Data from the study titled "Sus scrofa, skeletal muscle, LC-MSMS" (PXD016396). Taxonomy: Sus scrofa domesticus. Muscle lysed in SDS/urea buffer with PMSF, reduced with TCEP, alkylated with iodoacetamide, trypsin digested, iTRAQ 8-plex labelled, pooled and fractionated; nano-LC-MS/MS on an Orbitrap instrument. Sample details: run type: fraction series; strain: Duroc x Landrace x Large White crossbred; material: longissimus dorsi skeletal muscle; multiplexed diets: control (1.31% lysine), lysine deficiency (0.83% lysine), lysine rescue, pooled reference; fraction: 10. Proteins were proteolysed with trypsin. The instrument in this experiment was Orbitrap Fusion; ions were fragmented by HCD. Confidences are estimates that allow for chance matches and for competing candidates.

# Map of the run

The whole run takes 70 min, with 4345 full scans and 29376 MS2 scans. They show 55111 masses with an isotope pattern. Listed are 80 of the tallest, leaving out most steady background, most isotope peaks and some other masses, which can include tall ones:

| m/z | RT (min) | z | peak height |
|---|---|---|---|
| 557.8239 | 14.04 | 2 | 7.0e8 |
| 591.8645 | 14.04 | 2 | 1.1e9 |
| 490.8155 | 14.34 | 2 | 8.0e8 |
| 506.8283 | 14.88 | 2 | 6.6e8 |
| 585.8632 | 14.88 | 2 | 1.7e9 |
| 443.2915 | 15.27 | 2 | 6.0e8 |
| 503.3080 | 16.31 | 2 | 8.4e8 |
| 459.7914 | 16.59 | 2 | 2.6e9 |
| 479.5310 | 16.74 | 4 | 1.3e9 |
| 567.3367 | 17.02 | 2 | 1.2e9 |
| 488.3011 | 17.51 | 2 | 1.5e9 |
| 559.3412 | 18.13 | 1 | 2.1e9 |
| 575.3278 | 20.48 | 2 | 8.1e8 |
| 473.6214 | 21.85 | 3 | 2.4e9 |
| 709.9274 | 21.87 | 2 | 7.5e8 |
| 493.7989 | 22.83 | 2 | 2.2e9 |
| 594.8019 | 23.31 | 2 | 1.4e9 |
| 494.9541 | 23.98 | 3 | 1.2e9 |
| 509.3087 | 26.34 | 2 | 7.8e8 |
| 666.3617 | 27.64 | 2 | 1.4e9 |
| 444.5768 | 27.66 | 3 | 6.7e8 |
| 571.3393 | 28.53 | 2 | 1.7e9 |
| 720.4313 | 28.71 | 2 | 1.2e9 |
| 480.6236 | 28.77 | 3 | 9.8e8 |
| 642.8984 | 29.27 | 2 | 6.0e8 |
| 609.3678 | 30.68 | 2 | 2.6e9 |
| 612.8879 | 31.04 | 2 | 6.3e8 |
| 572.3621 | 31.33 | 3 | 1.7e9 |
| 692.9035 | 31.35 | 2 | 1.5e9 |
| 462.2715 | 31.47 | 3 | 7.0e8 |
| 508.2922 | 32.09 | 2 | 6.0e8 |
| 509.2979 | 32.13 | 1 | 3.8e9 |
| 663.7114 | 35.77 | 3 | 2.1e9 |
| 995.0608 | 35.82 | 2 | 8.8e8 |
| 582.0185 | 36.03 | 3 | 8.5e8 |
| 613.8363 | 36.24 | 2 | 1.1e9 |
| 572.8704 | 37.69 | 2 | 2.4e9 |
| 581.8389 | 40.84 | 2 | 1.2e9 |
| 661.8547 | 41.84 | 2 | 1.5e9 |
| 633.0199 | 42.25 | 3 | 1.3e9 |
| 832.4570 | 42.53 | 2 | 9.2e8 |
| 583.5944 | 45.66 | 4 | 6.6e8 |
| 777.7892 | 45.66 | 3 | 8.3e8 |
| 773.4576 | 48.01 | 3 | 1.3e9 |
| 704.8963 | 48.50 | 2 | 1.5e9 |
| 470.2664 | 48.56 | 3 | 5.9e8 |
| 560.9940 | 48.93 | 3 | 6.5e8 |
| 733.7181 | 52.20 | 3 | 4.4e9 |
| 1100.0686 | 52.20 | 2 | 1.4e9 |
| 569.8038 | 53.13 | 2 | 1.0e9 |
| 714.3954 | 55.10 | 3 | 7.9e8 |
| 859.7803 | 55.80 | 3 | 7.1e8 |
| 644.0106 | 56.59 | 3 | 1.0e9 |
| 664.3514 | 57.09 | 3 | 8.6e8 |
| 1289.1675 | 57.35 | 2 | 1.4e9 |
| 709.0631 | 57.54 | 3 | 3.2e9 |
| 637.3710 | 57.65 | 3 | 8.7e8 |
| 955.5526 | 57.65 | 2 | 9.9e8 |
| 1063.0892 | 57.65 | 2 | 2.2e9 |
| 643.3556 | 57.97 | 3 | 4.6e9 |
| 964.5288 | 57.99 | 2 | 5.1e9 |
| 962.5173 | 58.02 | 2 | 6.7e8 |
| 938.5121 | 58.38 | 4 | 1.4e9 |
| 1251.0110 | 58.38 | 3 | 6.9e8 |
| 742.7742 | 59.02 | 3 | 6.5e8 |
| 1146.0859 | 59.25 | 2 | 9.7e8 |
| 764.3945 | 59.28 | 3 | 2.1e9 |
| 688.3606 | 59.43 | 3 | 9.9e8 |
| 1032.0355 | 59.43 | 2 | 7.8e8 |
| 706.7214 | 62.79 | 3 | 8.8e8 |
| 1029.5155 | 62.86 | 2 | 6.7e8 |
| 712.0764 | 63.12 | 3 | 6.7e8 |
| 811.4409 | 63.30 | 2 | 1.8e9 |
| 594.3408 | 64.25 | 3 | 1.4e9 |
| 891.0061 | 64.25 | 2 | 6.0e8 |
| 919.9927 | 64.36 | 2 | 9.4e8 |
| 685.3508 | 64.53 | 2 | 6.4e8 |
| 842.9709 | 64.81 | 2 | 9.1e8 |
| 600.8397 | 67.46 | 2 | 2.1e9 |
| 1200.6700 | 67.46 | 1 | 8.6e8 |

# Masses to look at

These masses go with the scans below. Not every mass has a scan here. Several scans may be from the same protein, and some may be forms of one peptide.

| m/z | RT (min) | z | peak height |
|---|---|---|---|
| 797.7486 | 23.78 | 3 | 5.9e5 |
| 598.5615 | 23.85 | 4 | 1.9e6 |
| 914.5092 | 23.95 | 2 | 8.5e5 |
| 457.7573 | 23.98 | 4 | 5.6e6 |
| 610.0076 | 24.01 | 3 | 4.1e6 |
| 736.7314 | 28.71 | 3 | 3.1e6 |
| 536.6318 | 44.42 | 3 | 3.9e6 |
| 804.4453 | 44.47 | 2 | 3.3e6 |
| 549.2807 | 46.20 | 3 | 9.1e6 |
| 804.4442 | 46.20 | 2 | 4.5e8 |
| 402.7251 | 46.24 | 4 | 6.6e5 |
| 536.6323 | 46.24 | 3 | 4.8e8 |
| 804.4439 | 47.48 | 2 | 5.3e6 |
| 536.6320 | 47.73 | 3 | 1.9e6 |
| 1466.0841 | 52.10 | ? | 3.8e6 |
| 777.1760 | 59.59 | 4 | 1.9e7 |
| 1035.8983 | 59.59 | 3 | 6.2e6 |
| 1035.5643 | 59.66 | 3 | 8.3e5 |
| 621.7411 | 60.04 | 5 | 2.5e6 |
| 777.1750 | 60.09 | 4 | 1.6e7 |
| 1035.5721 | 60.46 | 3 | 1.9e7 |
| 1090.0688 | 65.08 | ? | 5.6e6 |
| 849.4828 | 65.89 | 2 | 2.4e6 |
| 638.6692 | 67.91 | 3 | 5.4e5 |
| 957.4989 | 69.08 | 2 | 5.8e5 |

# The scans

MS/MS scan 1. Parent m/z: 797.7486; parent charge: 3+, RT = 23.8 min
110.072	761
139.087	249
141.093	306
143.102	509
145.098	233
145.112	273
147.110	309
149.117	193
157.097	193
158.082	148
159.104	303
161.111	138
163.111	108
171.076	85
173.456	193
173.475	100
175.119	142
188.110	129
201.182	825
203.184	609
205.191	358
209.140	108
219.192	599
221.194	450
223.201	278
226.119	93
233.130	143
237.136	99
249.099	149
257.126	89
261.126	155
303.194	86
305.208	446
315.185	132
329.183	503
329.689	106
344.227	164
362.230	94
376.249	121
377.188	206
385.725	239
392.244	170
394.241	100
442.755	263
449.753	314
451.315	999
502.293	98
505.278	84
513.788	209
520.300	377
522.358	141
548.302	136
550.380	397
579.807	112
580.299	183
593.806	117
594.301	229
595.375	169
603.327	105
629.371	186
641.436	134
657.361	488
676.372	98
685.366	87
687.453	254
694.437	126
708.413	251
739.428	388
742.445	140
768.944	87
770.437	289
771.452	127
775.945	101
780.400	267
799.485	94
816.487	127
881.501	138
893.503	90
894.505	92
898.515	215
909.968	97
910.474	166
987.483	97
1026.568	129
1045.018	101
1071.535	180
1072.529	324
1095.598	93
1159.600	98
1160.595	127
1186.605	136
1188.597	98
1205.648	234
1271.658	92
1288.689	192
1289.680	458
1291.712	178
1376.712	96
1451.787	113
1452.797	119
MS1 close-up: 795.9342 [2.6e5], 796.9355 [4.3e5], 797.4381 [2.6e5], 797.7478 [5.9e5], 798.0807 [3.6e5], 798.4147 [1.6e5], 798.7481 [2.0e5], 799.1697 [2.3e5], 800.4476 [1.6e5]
Peaks accounted for:
| m/z | ion |
|---|---|
| 451.315 | y1 +K(+304.21) |
| 550.380 | y2 +V |
| 687.453 | y3 +H |
| 344.227 | y3^2+ |
| 816.487 | y4 +E |
| 1205.648 | y7 +PYE |
| 603.327 | y7^2+ |
| 392.244 | b1 +(+304.21)-S |
| 520.300 | b2 +Q |
| 657.361 | b3 +H |
| 329.183 | b3^2+ |
| 770.437 | b4 +L |
| 385.725 | b4^2+ |
| 898.515 | b5 +Q |
| 449.753 | b5^2+ |
| 1026.568 | b6 +Q |
| 513.788 | b6^2+ |
| 1186.605 | b7 +C(+57.02) |
| 593.806 | b7^2+ |
| 1188.597 | y7-17 |
| 502.293 | b2-18 |
| 505.278 | b6-17^2+ |
| 629.371 | a3 |
| 110.072 | Imm-H |
Proposed peptides:
#1 (+304.21)-SQHLQQC(+57.02)PYEEHVK(+304.21) - 99%
Source protein: Albumin (ALB, P08835)

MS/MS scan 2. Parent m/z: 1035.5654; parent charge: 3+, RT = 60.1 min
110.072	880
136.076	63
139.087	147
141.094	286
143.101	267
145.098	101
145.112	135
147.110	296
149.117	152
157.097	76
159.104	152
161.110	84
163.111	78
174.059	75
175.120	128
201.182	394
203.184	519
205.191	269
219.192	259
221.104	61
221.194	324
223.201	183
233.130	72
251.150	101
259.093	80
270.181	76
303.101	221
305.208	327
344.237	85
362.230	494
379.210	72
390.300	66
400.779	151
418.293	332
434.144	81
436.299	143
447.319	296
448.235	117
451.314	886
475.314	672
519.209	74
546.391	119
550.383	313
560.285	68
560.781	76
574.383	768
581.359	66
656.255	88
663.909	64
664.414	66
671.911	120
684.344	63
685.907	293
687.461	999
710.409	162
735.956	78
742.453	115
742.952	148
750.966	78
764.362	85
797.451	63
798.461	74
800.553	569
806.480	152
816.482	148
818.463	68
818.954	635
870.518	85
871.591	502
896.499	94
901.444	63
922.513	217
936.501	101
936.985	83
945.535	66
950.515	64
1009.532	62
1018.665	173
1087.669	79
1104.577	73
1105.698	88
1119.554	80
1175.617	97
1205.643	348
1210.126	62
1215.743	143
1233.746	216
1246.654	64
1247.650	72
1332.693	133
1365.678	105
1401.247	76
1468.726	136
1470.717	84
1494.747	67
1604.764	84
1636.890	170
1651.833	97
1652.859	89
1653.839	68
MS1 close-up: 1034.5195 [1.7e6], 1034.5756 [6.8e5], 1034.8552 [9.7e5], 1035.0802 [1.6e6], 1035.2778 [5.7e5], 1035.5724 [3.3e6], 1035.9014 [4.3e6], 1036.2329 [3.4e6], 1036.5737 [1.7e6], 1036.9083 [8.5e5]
Relative to scan 1, this peptide measures about 713.45 Da heavier. Shared peaks include that scan's y1, y2, y4 and y7. Shifted by that mass, divided by the ion's charge: scan 1's b1 to 1105.698 (b8 here), b2 to 1233.746 (b9 here), b3^2+ to 685.907 (b10^2+ here), b4^2+ to 742.453 (b11^2+ here), b5^2+ to 806.480 (b12^2+ here).
Peaks accounted for:
| m/z | ion |
|---|---|
| 451.314 | y1 +K(+304.21) |
| 550.383 | y2 +V |
| 816.482 | y4 +EH |
| 945.535 | y5 +E |
| 1205.643 | y7 +PY |
| 1365.678 | y8 +C(+57.02) |
| 362.230 | b1 +(+304.21)-G |
| 475.314 | b2 +L |
| 574.383 | b3 +V |
| 687.461 | b4 +L |
| 800.553 | b5 +I |
| 871.591 | b6 +A |
| 1018.665 | b7 +F |
| 1105.698 | b8 +S |
| 1233.746 | b9 +Q |
| 685.907 | b10^2+ +H |
| 742.453 | b11^2+ +L |
| 806.480 | b12^2+ +Q |
| 870.518 | b13^2+ +Q |
| 950.515 | b14^2+ +C(+57.02) |
| 1604.764 | y10-17 |
| 1087.669 | b8-18 |
| 1215.743 | b9-18 |
| 447.319 | a2 |
| 546.391 | a3 |
| 251.150 | internal HL |
| 259.093 | internal EE |
| 379.210 | internal QHL |
| 519.209 | internal PYEE |
| 110.072 | Imm-H |
| 136.076 | Imm-Y |
| 742.952 | b11^2+ iso1 |
Proposed peptides:
#1 (+304.21)-GLVLIAFSQHLQQC(+57.02)PYEEHVK(+304.21) - 99%
Source protein: Albumin (ALB, P08835)

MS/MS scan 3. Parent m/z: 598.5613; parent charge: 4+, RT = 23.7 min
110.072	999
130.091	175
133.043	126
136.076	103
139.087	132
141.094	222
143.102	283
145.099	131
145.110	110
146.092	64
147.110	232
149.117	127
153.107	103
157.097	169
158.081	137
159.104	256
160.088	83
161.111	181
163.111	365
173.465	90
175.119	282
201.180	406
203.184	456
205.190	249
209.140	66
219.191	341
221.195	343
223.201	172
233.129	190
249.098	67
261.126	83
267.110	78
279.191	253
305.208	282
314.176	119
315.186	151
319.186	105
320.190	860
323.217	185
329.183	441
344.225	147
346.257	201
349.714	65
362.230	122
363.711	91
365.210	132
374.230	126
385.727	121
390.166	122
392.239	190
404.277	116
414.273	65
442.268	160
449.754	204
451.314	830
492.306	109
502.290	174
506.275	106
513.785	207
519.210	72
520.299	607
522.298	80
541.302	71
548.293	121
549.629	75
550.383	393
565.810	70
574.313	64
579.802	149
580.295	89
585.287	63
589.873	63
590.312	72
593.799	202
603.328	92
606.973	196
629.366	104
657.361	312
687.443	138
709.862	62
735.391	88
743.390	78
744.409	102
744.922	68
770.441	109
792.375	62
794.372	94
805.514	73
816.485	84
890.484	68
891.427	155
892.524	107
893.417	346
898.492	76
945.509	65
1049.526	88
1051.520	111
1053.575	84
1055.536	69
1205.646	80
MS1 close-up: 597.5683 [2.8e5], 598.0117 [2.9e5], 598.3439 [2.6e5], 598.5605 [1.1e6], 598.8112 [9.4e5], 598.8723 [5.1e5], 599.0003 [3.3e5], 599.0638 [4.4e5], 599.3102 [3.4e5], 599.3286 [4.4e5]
The same neutral mass as scan 1, in a different charge state and at about the same time. The peaks in common include scan 1's b7^2+, y1, y2, y3, y3^2+, y4, y7 and y7^2+.
Peaks accounted for:
| m/z | ion |
|---|---|
| 451.314 | y1 +K(+304.21) |
| 550.383 | y2 +V |
| 687.443 | y3 +H |
| 344.225 | y3^2+ |
| 816.485 | y4 +E |
| 1205.646 | y7 +PYE |
| 603.328 | y7^2+ |
| 392.239 | b1 +(+304.21)-S |
| 520.299 | b2 +Q |
| 657.361 | b3 +H |
| 329.183 | b3^2+ |
| 770.441 | b4 +L |
| 385.727 | b4^2+ |
| 898.492 | b5 +Q |
| 449.754 | b5^2+ |
| 513.785 | b6^2+ +Q |
| 593.799 | b7^2+ +C(+57.02) |
| 502.290 | b2-18 |
| 585.287 | b7-17^2+ |
| 492.306 | a2 |
| 629.366 | a3 |
| 390.166 | internal PYE |
| 519.210 | internal PYEE |
| 110.072 | Imm-H |
| 133.043 | Imm-C(cam) |
| 136.076 | Imm-Y |
Proposed peptides:
#1 (+304.21)-SQHLQQC(+57.02)PYEEHVK(+304.21) - 99%
Source protein: Albumin (ALB, P08835)

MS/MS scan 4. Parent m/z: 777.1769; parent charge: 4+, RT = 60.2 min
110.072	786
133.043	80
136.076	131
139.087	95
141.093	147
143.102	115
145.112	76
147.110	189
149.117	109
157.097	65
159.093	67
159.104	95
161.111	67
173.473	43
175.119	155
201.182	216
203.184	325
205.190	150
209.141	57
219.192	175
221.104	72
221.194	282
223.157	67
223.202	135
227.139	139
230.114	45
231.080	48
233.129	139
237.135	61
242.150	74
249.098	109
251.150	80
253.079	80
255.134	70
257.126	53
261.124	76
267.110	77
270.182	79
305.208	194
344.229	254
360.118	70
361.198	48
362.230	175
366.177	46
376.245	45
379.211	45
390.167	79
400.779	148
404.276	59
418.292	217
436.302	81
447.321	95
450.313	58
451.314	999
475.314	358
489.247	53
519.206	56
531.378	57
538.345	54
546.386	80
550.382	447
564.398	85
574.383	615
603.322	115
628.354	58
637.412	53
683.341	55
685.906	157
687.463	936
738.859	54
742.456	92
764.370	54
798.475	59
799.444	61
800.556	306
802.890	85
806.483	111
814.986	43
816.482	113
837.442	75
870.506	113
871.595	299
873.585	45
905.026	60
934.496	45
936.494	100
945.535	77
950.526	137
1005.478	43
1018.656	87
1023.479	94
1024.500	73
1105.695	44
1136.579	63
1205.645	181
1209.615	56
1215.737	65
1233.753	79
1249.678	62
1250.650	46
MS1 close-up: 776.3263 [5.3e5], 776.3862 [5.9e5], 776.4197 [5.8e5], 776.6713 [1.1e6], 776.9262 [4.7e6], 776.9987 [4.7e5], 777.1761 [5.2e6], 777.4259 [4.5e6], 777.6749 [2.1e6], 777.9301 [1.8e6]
Peaks accounted for:
| m/z | ion |
|---|---|
| 451.314 | y1 +K(+304.21) |
| 550.382 | y2 +V |
| 344.229 | y3^2+ +H |
| 816.482 | y4 +E |
| 945.535 | y5 +E |
| 1205.645 | y7 +PY |
| 603.322 | y7^2+ |
| 683.341 | y8^2+ +C(+57.02) |
| 362.230 | b1 +(+304.21)-G |
| 475.314 | b2 +L |
| 574.383 | b3 +V |
| 687.463 | b4 +L |
| 800.556 | b5 +I |
| 871.595 | b6 +A |
| 1018.656 | b7 +F |
| 1105.695 | b8 +S |
| 1233.753 | b9 +Q |
| 685.906 | b10^2+ +H |
| 742.456 | b11^2+ +L |
| 806.483 | b12^2+ +Q |
| 870.506 | b13^2+ +Q |
| 950.526 | b14^2+ +C(+57.02) |
| 1209.615 | b18^2+ |
| 798.475 | y4-18 |
| 738.859 | y9-17^2+ |
| 802.890 | y10-17^2+ |
| 1215.737 | b9-18 |
| 1136.579 | b17-17^2+ |
| 447.321 | a2 |
| 546.386 | a3 |
| 223.157 | internal HL-28 |
| 233.129 | internal PY-28 |
| 237.135 | internal HV |
| 242.150 | internal LQ |
| 249.098 | internal EH-18 |
| 251.150 | internal HL |
| 257.126 | internal QQ |
| 261.124 | internal PY |
| 267.110 | internal EH |
| 366.177 | internal EHV |
| 379.211 | internal QHL |
| 390.167 | internal PYE |
| 519.206 | internal PYEE |
| 110.072 | Imm-H |
| 133.043 | Imm-C(cam) |
| 136.076 | Imm-Y |
Proposed peptides:
#1 (+304.21)-GLVLIAFSQHLQQC(+57.02)PYEEHVK(+304.21) via the M+1 peak - 99%
Source protein: Albumin (ALB, P08835)

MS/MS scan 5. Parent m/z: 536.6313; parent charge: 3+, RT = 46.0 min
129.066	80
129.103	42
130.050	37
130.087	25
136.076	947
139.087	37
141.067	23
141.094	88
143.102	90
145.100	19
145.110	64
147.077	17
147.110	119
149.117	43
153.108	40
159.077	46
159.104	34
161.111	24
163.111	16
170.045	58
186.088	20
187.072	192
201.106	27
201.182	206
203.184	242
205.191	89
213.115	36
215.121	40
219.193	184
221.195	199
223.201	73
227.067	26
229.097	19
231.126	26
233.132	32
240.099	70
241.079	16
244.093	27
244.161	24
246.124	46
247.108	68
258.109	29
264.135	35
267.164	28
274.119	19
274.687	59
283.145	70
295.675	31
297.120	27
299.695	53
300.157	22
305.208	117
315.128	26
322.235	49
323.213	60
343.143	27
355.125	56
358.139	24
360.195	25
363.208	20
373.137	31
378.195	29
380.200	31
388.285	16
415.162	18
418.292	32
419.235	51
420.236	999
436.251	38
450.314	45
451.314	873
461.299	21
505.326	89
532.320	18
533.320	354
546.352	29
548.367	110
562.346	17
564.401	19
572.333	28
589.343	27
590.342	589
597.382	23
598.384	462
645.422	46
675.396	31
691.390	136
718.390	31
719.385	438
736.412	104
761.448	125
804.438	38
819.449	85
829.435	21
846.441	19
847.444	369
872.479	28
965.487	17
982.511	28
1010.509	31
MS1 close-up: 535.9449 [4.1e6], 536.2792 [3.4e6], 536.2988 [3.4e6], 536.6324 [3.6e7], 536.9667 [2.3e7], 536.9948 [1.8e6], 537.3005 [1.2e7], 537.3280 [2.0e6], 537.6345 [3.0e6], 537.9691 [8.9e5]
Peaks accounted for:
| m/z | ion |
|---|---|
| 451.314 | y1 +K(+304.21) |
| 598.384 | y2 +F |
| 299.695 | y2^2+ |
| 761.448 | y3 +Y |
| 420.236 | b1 +(+304.21)-D |
| 533.320 | b2 +L |
| 590.342 | b3 +G |
| 719.385 | b4 +E |
| 847.444 | b5 +Q |
| 1010.509 | b6 +Y |
| 872.479 | y4-17 |
| 572.333 | b3-18 |
| 829.435 | b5-18 |
| 505.326 | a2 |
| 562.346 | a3 |
| 691.390 | a4 |
| 819.449 | a5 |
| 982.511 | a6 |
| 159.077 | internal GE-28 |
| 187.072 | internal GE |
| 240.099 | internal EQ-18 |
| 258.109 | internal EQ |
| 297.120 | internal GEQ-18 |
| 300.157 | internal LGE |
| 315.128 | internal GEQ |
| 136.076 | Imm-Y |
Proposed peptides:
#1 (+304.21)-DLGEQYFK(+304.21) - 99%
Source protein: Albumin (ALB, P08835)

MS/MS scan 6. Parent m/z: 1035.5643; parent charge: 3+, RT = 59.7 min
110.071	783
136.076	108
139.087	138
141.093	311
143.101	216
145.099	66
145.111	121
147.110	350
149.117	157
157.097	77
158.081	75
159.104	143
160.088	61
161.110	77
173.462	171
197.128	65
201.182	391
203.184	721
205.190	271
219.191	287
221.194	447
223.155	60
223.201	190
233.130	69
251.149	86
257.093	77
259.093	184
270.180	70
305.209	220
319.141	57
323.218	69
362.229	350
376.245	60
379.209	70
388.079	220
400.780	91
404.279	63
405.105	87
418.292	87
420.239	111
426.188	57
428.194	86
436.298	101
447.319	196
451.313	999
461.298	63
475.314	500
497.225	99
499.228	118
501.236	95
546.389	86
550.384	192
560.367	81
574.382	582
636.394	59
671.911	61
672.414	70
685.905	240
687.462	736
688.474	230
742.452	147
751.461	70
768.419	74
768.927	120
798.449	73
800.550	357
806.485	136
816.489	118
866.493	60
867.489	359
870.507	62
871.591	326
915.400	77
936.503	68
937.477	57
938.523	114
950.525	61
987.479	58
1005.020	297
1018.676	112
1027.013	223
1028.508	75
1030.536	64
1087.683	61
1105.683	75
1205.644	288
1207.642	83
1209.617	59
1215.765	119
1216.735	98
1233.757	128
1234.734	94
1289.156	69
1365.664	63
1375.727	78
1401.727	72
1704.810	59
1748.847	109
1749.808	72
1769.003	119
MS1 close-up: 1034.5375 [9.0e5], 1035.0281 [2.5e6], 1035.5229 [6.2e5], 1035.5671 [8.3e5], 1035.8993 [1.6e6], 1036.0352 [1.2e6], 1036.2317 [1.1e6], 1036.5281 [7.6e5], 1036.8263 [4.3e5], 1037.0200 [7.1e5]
The same precursor as scan 2 and at about the same time. The peaks in common include scan 2's b12^2+, b13^2+, b14^2+, y1, y2, y4, y7 and y8.
Peaks accounted for:
| m/z | ion |
|---|---|
| 451.313 | y1 +K(+304.21) |
| 550.384 | y2 +V |
| 816.489 | y4 +EH |
| 1205.644 | y7 +PYE |
| 1365.664 | y8 +C(+57.02) |
| 362.229 | b1 +(+304.21)-G |
| 475.314 | b2 +L |
| 574.382 | b3 +V |
| 687.462 | b4 +L |
| 800.550 | b5 +I |
| 871.591 | b6 +A |
| 1018.676 | b7 +F |
| 1105.683 | b8 +S |
| 1233.757 | b9 +Q |
| 685.905 | b10^2+ +H |
| 742.452 | b11^2+ +L |
| 806.485 | b12^2+ +Q |
| 870.507 | b13^2+ +Q |
| 950.525 | b14^2+ +C(+57.02) |
| 1209.617 | b18^2+ |
| 1087.683 | b8-18 |
| 1216.735 | b9-17 |
| 447.319 | a2 |
| 546.389 | a3 |
| 223.155 | internal HL-28 |
| 251.149 | internal HL |
| 259.093 | internal EE |
| 379.209 | internal QHL |
| 110.071 | Imm-H |
| 136.076 | Imm-Y |
| 305.209 | tag ion |
Proposed peptides:
#1 (+304.21)-GLVLIAFSQHLQQC(+57.02)PYEEHVK(+304.21) - 99%
Source protein: Albumin (ALB, P08835)

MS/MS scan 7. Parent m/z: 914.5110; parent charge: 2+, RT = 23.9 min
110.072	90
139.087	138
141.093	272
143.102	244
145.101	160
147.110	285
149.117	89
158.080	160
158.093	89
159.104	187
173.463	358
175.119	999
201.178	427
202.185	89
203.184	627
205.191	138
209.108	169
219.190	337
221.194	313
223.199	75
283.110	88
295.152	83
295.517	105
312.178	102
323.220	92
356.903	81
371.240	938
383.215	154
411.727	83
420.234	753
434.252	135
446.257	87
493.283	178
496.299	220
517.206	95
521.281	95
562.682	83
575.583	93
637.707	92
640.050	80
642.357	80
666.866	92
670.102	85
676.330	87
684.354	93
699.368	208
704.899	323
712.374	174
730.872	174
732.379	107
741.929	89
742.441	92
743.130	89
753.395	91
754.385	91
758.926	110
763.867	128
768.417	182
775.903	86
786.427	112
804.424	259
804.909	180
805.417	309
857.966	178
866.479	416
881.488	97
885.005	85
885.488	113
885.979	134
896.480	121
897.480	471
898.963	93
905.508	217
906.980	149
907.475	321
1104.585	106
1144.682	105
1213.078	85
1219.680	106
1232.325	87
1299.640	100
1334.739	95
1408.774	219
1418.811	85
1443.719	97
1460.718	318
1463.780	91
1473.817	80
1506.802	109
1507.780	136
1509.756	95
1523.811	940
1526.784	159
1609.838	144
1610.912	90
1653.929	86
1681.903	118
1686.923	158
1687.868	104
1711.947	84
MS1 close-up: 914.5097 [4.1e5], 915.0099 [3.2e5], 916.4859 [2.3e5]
Peaks accounted for:
| m/z | ion |
|---|---|
| 175.119 | y1 +R |
| 312.178 | y2 +H |
| 383.215 | y3 +A |
| 496.299 | y4 +I |
| 712.374 | y6 +SE |
| 1144.682 | y7 +K(+304.21) |
| 1408.774 | y9 +TY |
| 704.899 | y9^2+ |
| 420.234 | b1 +(+304.21)-D |
| 521.281 | b2 +T |
| 684.354 | b3 +Y |
| 666.866 | b6^2+ +K(+304.21)SE |
| 758.926 | b8^2+ +IA |
| 1653.929 | b9 +H |
| 158.093 | y1-17 |
| 295.152 | y2-17 |
| 493.283 | a2 |
| 905.508 | precursor-18^2+ |
| 110.072 | Imm-H |
Proposed peptides:
#1 (+304.21)-DTYK(+304.21)SEIAHR - 99%
Source protein: Albumin (ALB, P08835)

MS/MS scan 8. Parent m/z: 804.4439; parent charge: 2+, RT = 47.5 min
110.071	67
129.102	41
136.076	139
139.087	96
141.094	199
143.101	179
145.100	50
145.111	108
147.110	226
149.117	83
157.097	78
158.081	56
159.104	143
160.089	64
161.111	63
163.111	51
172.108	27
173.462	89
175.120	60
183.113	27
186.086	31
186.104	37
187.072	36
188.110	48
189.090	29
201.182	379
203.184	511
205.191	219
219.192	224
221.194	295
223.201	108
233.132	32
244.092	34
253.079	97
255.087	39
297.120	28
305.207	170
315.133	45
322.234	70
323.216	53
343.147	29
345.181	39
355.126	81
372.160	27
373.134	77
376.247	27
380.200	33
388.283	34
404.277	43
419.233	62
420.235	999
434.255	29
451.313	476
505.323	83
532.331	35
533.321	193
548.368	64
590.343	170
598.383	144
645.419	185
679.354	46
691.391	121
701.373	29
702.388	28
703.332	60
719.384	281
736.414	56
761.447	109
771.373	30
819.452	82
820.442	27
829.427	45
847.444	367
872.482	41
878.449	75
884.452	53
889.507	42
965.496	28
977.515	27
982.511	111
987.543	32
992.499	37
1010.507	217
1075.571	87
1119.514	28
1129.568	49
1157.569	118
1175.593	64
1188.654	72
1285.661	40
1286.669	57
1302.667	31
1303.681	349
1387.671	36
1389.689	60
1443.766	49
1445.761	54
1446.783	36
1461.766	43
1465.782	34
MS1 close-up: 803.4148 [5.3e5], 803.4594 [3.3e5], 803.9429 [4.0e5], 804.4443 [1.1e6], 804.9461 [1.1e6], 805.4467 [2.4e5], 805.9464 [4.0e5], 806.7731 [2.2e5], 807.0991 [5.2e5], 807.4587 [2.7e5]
The same neutral mass as scan 5, at another charge. Shared peaks include scan 5's b2, b3, b4, b5, b6, y1, y2 and y3.
Peaks accounted for:
| m/z | ion |
|---|---|
| 451.313 | y1 +K(+304.21) |
| 598.383 | y2 +F |
| 761.447 | y3 +Y |
| 889.507 | y4 +Q |
| 1075.571 | y6 +GE |
| 1188.654 | y7 +L |
| 420.235 | b1 +(+304.21)-D |
| 533.321 | b2 +L |
| 590.343 | b3 +G |
| 719.384 | b4 +E |
| 847.444 | b5 +Q |
| 1010.507 | b6 +Y |
| 1157.569 | b7 +F |
| 872.482 | y4-17 |
| 701.373 | b4-18 |
| 829.427 | b5-18 |
| 992.499 | b6-18 |
| 505.323 | a2 |
| 691.391 | a4 |
| 819.452 | a5 |
| 982.511 | a6 |
| 136.076 | Imm-Y |
Proposed peptides:
#1 (+304.21)-DLGEQYFK(+304.21) - 99%
Source protein: Albumin (ALB, P08835)

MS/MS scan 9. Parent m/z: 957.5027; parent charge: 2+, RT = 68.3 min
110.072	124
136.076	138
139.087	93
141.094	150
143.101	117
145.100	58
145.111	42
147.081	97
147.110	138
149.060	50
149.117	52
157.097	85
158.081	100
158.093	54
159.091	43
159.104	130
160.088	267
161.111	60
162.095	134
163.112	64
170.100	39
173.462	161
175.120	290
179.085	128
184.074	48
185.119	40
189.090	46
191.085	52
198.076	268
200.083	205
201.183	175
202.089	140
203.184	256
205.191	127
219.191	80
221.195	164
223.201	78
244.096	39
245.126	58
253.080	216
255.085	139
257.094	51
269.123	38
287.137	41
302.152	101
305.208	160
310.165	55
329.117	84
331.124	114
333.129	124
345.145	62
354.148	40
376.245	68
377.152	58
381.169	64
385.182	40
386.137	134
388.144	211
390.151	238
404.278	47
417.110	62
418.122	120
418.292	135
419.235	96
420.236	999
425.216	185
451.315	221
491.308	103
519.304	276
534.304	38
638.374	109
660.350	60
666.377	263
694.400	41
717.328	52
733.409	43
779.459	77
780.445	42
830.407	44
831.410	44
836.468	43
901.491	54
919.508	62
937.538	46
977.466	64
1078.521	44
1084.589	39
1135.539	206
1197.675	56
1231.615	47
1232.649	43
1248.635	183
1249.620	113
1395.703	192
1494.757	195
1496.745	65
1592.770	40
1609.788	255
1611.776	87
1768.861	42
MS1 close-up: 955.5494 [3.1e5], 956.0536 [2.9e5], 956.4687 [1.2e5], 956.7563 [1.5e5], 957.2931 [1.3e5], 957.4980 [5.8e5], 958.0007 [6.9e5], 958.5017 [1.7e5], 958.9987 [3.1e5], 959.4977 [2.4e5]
Peaks accounted for:
| m/z | ion |
|---|---|
| 175.120 | y1 +R |
| 425.216 | y3 +YS |
| 717.328 | y5 +YE |
| 830.407 | y6 +L |
| 977.466 | y7 +F |
| 1078.521 | y8 +T |
| 1135.539 | y9 +G |
| 1248.635 | y10 +L |
| 1395.703 | y11 +F |
| 1494.757 | y12 +V |
| 420.236 | b1 +(+304.21)-D |
| 519.304 | b2 +V |
| 666.377 | b3 +F |
| 779.459 | b4 +L |
| 836.468 | b5 +G |
| 937.538 | b6 +T |
| 1084.589 | b7 +F |
| 1197.675 | b8 +L |
| 158.093 | y1-17 |
| 245.126 | y2-17 |
| 1231.615 | y10-17 |
| 919.508 | b6-18 |
| 491.308 | a2 |
| 638.374 | a3 |
| 136.076 | Imm-Y |
| 831.410 | y6 iso1 |
Proposed peptides:
#1 (+304.21)-DVFLGTFLYEYSR - 99%
Source protein: a variant or close relative of Albumin (ALB, P08835)

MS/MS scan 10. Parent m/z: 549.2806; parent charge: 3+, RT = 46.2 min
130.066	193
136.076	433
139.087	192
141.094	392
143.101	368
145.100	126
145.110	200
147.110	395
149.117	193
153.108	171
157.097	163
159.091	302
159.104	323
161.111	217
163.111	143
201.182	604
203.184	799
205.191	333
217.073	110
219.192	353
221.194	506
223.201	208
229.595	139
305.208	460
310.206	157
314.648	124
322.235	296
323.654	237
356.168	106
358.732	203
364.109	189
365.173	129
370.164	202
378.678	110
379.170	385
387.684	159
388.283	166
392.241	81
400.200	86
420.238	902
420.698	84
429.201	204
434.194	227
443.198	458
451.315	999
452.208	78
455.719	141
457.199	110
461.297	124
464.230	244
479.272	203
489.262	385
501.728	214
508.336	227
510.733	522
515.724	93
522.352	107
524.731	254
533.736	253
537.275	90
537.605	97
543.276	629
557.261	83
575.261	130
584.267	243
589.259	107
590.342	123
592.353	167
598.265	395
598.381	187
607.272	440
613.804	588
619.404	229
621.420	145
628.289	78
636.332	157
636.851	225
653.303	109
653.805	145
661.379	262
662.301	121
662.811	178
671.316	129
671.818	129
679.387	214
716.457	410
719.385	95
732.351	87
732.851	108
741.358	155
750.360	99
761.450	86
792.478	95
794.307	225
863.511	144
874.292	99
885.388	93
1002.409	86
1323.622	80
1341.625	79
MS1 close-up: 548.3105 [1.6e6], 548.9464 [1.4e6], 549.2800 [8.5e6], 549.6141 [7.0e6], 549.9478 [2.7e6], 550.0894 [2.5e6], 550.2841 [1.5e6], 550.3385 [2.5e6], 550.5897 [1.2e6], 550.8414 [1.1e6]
Peaks accounted for: none made
Proposed peptides: unknown

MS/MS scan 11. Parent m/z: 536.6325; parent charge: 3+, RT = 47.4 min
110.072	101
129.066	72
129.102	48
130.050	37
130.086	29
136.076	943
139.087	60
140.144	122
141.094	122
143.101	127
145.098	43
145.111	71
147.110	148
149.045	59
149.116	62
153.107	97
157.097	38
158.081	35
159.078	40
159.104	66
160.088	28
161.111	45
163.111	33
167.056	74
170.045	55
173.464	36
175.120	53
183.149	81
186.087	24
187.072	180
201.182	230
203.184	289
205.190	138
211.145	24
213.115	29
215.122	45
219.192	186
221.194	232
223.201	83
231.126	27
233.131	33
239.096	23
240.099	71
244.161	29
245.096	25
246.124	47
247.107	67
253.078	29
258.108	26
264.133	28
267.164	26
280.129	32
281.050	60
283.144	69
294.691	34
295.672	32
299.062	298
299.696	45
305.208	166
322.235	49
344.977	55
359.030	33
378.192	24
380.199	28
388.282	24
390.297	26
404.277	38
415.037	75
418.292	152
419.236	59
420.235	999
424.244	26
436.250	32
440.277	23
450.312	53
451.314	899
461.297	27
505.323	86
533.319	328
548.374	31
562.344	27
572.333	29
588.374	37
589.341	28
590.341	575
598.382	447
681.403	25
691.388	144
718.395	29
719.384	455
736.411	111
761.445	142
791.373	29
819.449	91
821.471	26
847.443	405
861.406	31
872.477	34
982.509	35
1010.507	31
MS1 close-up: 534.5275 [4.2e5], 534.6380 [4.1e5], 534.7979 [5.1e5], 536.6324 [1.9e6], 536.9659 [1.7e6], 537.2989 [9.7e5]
Same neutral mass as scan 8, in a different charge state and at about the same time. The peaks in common include that scan's b2, b3, b4, b5, b6, y1, y2 and y3.
Peaks accounted for:
| m/z | ion |
|---|---|
| 451.314 | y1 +K(+304.21) |
| 598.382 | y2 +F |
| 299.696 | y2^2+ |
| 761.445 | y3 +Y |
| 420.235 | b1 +(+304.21)-D |
| 533.319 | b2 +L |
| 590.341 | b3 +G |
| 719.384 | b4 +E |
| 847.443 | b5 +Q |
| 1010.507 | b6 +Y |
| 872.477 | y4-17 |
| 572.333 | b3-18 |
| 505.323 | a2 |
| 562.344 | a3 |
| 691.388 | a4 |
| 819.449 | a5 |
| 982.509 | a6 |
| 187.072 | internal GE |
| 240.099 | internal EQ-18 |
| 258.108 | internal EQ |
| 136.076 | Imm-Y |
Proposed peptides:
#1 (+304.21)-DLGEQYFK(+304.21) - 99%
Source protein: Albumin (ALB, P08835)

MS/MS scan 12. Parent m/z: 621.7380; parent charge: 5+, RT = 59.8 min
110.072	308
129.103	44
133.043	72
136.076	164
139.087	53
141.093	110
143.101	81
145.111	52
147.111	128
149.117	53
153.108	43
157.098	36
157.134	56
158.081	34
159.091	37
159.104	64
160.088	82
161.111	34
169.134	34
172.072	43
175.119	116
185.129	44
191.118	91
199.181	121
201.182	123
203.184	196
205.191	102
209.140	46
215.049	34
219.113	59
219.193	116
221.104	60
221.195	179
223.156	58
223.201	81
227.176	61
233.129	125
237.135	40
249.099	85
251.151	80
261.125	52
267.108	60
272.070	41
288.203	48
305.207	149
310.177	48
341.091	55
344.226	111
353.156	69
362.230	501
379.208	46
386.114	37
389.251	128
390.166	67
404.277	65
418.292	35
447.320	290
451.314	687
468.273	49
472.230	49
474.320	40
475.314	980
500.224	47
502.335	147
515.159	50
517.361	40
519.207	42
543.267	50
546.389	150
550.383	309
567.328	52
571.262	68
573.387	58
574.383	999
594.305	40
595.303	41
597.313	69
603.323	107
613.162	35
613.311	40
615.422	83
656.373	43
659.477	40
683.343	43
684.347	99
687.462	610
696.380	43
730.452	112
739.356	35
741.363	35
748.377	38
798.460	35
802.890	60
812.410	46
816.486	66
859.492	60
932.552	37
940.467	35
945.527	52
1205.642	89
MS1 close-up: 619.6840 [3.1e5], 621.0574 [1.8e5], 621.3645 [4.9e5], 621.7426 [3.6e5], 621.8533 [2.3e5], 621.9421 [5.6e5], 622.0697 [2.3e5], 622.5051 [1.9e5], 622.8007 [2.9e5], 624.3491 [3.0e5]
Same neutral mass as scan 6, at another charge and at about the same time. Recurring here: that scan's b1, b2, b3, b4, y1, y2, y4 and y7.
Peaks accounted for:
| m/z | ion |
|---|---|
| 451.314 | y1 +K(+304.21) |
| 550.383 | y2 +V |
| 344.226 | y3^2+ +H |
| 816.486 | y4 +E |
| 945.527 | y5 +E |
| 1205.642 | y7 +PY |
| 603.323 | y7^2+ |
| 683.343 | y8^2+ +C(+57.02) |
| 362.230 | b1 +(+304.21)-G |
| 475.314 | b2 +L |
| 574.383 | b3 +V |
| 687.462 | b4 +L |
| 798.460 | y4-18 |
| 802.890 | y10-17^2+ |
| 447.320 | a2 |
| 546.389 | a3 |
| 157.134 | internal IA-28 |
| 185.129 | internal IA |
| 191.118 | internal AF-28 |
| 199.181 | internal LI-28 |
| 209.140 | internal HV-28 |
| 219.113 | internal AF |
| 223.156 | internal HL-28 |
| 227.176 | internal LI |
| 237.135 | internal HV |
| 249.099 | internal EH-18 |
| 251.151 | internal HL |
| 267.108 | internal EH |
| 353.156 | internal SQH |
| 379.208 | internal QHL |
| 390.166 | internal PYE |
| 500.224 | internal FSQH |
| 519.207 | internal PYEE |
| 110.072 | Imm-H |
| 133.043 | Imm-C(cam) |
| 136.076 | Imm-Y |
Proposed peptides:
#1 (+304.21)-GLVLIAFSQHLQQC(+57.02)PYEEHVK(+304.21) - 99%
Source protein: Albumin (ALB, P08835)

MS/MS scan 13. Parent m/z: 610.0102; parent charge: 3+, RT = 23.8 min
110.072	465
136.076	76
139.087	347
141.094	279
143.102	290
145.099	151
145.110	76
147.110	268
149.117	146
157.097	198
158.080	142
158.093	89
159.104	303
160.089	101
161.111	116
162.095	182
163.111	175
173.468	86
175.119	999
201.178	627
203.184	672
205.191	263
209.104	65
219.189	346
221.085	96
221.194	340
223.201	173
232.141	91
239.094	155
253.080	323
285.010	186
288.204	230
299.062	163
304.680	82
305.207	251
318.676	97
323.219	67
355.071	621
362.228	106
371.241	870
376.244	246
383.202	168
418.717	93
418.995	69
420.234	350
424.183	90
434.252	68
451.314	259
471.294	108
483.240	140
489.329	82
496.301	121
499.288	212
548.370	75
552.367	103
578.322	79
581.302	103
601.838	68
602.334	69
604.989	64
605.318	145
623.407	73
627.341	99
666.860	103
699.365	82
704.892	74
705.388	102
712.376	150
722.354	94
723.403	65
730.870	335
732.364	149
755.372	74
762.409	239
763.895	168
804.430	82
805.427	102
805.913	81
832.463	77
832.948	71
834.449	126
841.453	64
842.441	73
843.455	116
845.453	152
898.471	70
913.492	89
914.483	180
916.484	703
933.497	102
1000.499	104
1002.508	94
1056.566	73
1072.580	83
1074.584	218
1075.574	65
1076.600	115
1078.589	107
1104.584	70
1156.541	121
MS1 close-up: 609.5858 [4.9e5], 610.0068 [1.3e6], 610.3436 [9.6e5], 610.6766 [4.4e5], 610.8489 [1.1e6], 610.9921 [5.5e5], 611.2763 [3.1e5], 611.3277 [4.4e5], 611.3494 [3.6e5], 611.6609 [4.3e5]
Same neutral mass as scan 7, in a different charge state and at about the same time. The peaks in common include that scan's b1, b6^2+, y1, y4, y6 and y9^2+.
Peaks accounted for:
| m/z | ion |
|---|---|
| 175.119 | y1 +R |
| 496.301 | y4 +IAH |
| 712.376 | y6 +SE |
| 704.892 | y9^2+ +TYK(+304.21) |
| 420.234 | b1 +(+304.21)-D |
| 602.334 | b5^2+ |
| 666.860 | b6^2+ +E |
| 723.403 | b7^2+ +I |
| 158.093 | y1-17 |
| 110.072 | Imm-H |
| 136.076 | Imm-Y |
| 705.388 | y9^2+ iso1 |
Proposed peptides:
#1 (+304.21)-DTYK(+304.21)SEIAHR - 90%
Source protein: Albumin (ALB, P08835)

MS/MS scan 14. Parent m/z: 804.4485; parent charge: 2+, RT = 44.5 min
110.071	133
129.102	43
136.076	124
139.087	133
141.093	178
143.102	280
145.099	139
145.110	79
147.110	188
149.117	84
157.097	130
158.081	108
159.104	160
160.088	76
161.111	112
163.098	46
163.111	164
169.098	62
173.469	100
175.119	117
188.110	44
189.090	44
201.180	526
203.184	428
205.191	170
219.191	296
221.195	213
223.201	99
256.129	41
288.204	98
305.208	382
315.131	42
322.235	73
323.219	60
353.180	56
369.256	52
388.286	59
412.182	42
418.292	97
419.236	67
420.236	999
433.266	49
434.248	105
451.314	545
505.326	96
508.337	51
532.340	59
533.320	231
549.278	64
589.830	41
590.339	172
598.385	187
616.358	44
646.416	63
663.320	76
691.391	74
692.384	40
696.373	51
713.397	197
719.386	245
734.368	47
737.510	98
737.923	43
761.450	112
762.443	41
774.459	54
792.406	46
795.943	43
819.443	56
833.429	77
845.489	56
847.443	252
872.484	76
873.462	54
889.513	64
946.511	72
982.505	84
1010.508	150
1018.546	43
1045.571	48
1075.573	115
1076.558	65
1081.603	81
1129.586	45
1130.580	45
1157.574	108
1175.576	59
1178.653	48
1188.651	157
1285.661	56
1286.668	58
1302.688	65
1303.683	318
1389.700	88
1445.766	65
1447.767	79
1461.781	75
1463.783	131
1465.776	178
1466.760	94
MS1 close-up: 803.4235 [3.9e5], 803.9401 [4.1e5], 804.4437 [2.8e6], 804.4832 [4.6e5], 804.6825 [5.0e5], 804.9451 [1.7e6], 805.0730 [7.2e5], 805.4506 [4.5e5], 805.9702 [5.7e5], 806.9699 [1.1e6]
Same neutral mass as scan 11, at another charge, but 3 min earlier. The peaks in common include that scan's b2, b3, b4, b5, b6, y1, y2 and y3.
Peaks accounted for:
| m/z | ion |
|---|---|
| 451.314 | y1 +K(+304.21) |
| 598.385 | y2 +F |
| 761.450 | y3 +Y |
| 889.513 | y4 +Q |
| 1018.546 | y5 +E |
| 1075.573 | y6 +G |
| 1188.651 | y7 +L |
| 420.236 | b1 +(+304.21)-D |
| 533.320 | b2 +L |
| 590.339 | b3 +G |
| 719.386 | b4 +E |
| 847.443 | b5 +Q |
| 1010.508 | b6 +Y |
| 1157.574 | b7 +F |
| 872.484 | y4-17 |
| 505.326 | a2 |
| 691.391 | a4 |
| 819.443 | a5 |
| 982.505 | a6 |
| 1129.586 | a7 |
| 795.943 | precursor-17^2+ |
| 315.131 | internal GEQ |
| 136.076 | Imm-Y |
| 1130.580 | a7 iso1 |
Proposed peptides:
#1 (+304.21)-DLGEQYFK(+304.21) - 99%
Source protein: Albumin (ALB, P08835)

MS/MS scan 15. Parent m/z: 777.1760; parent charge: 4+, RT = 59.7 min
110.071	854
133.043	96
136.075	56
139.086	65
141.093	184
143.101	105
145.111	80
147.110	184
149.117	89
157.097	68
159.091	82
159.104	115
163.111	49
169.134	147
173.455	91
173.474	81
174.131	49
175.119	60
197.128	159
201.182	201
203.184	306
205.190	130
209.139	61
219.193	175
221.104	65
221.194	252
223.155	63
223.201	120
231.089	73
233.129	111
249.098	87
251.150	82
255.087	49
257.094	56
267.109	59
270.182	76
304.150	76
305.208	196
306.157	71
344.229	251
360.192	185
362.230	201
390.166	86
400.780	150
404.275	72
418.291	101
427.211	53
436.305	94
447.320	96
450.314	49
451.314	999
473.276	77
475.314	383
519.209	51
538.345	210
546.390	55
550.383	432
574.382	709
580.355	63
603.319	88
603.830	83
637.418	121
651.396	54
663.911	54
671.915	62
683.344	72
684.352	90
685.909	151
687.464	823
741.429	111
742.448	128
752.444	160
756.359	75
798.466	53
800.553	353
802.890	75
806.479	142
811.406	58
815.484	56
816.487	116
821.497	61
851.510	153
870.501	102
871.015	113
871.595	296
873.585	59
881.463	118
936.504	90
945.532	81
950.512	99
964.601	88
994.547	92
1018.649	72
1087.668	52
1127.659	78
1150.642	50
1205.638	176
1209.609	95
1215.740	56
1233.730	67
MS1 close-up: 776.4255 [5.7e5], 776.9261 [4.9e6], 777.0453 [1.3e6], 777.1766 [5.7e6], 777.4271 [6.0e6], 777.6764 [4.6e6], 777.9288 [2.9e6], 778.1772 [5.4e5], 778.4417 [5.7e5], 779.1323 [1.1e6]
Peaks accounted for:
| m/z | ion |
|---|---|
| 451.314 | y1 +K(+304.21) |
| 550.383 | y2 +V |
| 344.229 | y3^2+ +H |
| 816.487 | y4 +E |
| 945.532 | y5 +E |
| 473.276 | y5^2+ |
| 1205.638 | y7 +PY |
| 603.319 | y7^2+ |
| 683.344 | y8^2+ +C(+57.02) |
| 811.406 | y10^2+ +QQ |
| 362.230 | b1 +(+304.21)-G |
| 475.314 | b2 +L |
| 574.382 | b3 +V |
| 687.464 | b4 +L |
| 800.553 | b5 +I |
| 871.595 | b6 +A |
| 1018.649 | b7 +F |
| 1233.730 | b9 +SQ |
| 685.909 | b10^2+ +H |
| 742.448 | b11^2+ +L |
| 806.479 | b12^2+ +Q |
| 870.501 | b13^2+ +Q |
| 950.512 | b14^2+ +C(+57.02) |
| 1209.609 | b18^2+ |
| 798.466 | y4-18 |
| 802.890 | y10-17^2+ |
| 1087.668 | b8-18 |
| 1215.740 | b9-18 |
| 447.320 | a2 |
| 546.390 | a3 |
| 223.155 | internal HL-28 |
| 249.098 | internal EH-18 |
| 251.150 | internal HL |
| 267.109 | internal EH |
| 390.166 | internal PYE |
| 519.209 | internal PYEE |
| 110.071 | Imm-H |
| 133.043 | Imm-C(cam) |
| 136.075 | Imm-Y |
Proposed peptides:
#1 (+304.21)-GLVLIAFSQHLQQC(+57.02)PYEEHVK(+304.21) via the M+1 peak - 99%
Source protein: Albumin (ALB, P08835)

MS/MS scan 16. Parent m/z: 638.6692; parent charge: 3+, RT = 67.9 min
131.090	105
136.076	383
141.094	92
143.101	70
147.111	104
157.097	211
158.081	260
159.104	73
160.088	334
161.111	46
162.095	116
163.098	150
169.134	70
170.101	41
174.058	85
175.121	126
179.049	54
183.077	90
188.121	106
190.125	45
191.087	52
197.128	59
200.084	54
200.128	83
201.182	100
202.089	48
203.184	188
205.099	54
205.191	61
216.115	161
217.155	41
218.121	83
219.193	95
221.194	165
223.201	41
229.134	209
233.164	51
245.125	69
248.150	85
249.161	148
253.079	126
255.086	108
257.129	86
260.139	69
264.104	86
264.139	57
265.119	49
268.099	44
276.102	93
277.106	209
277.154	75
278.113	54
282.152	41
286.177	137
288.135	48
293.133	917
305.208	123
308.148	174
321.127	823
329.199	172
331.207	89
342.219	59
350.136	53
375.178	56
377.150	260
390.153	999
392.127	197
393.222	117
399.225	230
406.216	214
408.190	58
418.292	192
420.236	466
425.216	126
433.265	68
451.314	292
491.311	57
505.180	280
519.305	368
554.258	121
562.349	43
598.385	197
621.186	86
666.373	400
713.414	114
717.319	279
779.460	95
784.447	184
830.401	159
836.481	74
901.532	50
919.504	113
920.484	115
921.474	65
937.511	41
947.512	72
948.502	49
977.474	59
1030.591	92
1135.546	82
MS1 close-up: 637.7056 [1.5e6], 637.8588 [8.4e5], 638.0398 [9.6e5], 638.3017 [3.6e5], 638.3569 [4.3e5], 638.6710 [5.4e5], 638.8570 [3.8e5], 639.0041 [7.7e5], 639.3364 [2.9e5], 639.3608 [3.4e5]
Same neutral mass as scan 9, at another charge and at about the same time. The peaks in common include scan 9's b4, b5, y1, y3, y5, y6, y7 and y9.
Peaks accounted for:
| m/z | ion |
|---|---|
| 175.121 | y1 +R |
| 425.216 | y3 +YS |
| 554.258 | y4 +E |
| 717.319 | y5 +Y |
| 830.401 | y6 +L |
| 977.474 | y7 +F |
| 1135.546 | y9 +GT |
| 420.236 | b1 +(+304.21)-D |
| 519.305 | b2 +V |
| 666.373 | b3 +F |
| 779.460 | b4 +L |
| 836.481 | b5 +G |
| 245.125 | y2-17 |
| 408.190 | y3-17 |
| 919.504 | b6-18 |
| 491.311 | a2 |
| 136.076 | Imm-Y |
Proposed peptides:
#1 (+304.21)-DVFLGTFLYEYSR - 99%
Source protein: a variant or close relative of Albumin (ALB, P08835)

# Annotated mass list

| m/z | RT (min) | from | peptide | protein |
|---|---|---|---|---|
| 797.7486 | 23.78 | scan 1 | (+304.21)-SQHLQQC(+57.02)PYEEHVK(+304.21) | ALB |
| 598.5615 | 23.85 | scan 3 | (+304.21)-SQHLQQC(+57.02)PYEEHVK(+304.21) | ALB |
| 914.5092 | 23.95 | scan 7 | (+304.21)-DTYK(+304.21)SEIAHR | ALB |
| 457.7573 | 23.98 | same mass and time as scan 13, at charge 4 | (+304.21)-DTYK(+304.21)SEIAHR | ALB |
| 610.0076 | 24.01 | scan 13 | (+304.21)-DTYK(+304.21)SEIAHR | ALB |
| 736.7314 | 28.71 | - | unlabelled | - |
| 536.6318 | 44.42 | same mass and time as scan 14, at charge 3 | (+304.21)-DLGEQYFK(+304.21) | ALB |
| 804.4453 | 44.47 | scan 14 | (+304.21)-DLGEQYFK(+304.21) | ALB |
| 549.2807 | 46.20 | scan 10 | unlabelled | - |
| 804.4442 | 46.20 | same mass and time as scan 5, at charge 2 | (+304.21)-DLGEQYFK(+304.21) | ALB |
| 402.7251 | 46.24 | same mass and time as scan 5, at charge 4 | (+304.21)-DLGEQYFK(+304.21) | ALB |
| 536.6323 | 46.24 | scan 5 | (+304.21)-DLGEQYFK(+304.21) | ALB |
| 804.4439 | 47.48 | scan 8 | (+304.21)-DLGEQYFK(+304.21) | ALB |
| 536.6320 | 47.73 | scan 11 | (+304.21)-DLGEQYFK(+304.21) | ALB |
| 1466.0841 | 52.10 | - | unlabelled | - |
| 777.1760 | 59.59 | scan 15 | (+304.21)-GLVLIAFSQHLQQC(+57.02)PYEEHVK(+304.21) via the M+1 peak | ALB |
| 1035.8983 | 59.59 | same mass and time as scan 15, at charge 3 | (+304.21)-GLVLIAFSQHLQQC(+57.02)PYEEHVK(+304.21) via the M+1 peak | ALB |
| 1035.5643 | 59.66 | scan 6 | (+304.21)-GLVLIAFSQHLQQC(+57.02)PYEEHVK(+304.21) | ALB |
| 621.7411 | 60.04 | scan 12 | (+304.21)-GLVLIAFSQHLQQC(+57.02)PYEEHVK(+304.21) | ALB |
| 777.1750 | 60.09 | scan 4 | (+304.21)-GLVLIAFSQHLQQC(+57.02)PYEEHVK(+304.21) via the M+1 peak | ALB |
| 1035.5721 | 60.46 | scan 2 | (+304.21)-GLVLIAFSQHLQQC(+57.02)PYEEHVK(+304.21) | ALB |
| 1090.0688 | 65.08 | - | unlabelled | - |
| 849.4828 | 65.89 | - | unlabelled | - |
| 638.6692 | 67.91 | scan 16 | (+304.21)-DVFLGTFLYEYSR | a variant or close relative of ALB |
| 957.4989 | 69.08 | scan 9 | (+304.21)-DVFLGTFLYEYSR | a variant or close relative of ALB |

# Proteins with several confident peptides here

- Scans 1, 2, 3, 4, 5, 6, 7, 8, 9, 11, 12, 13, 14, 15 and 16: 5 peptides of Albumin (ALB, P08835) or of its close relatives.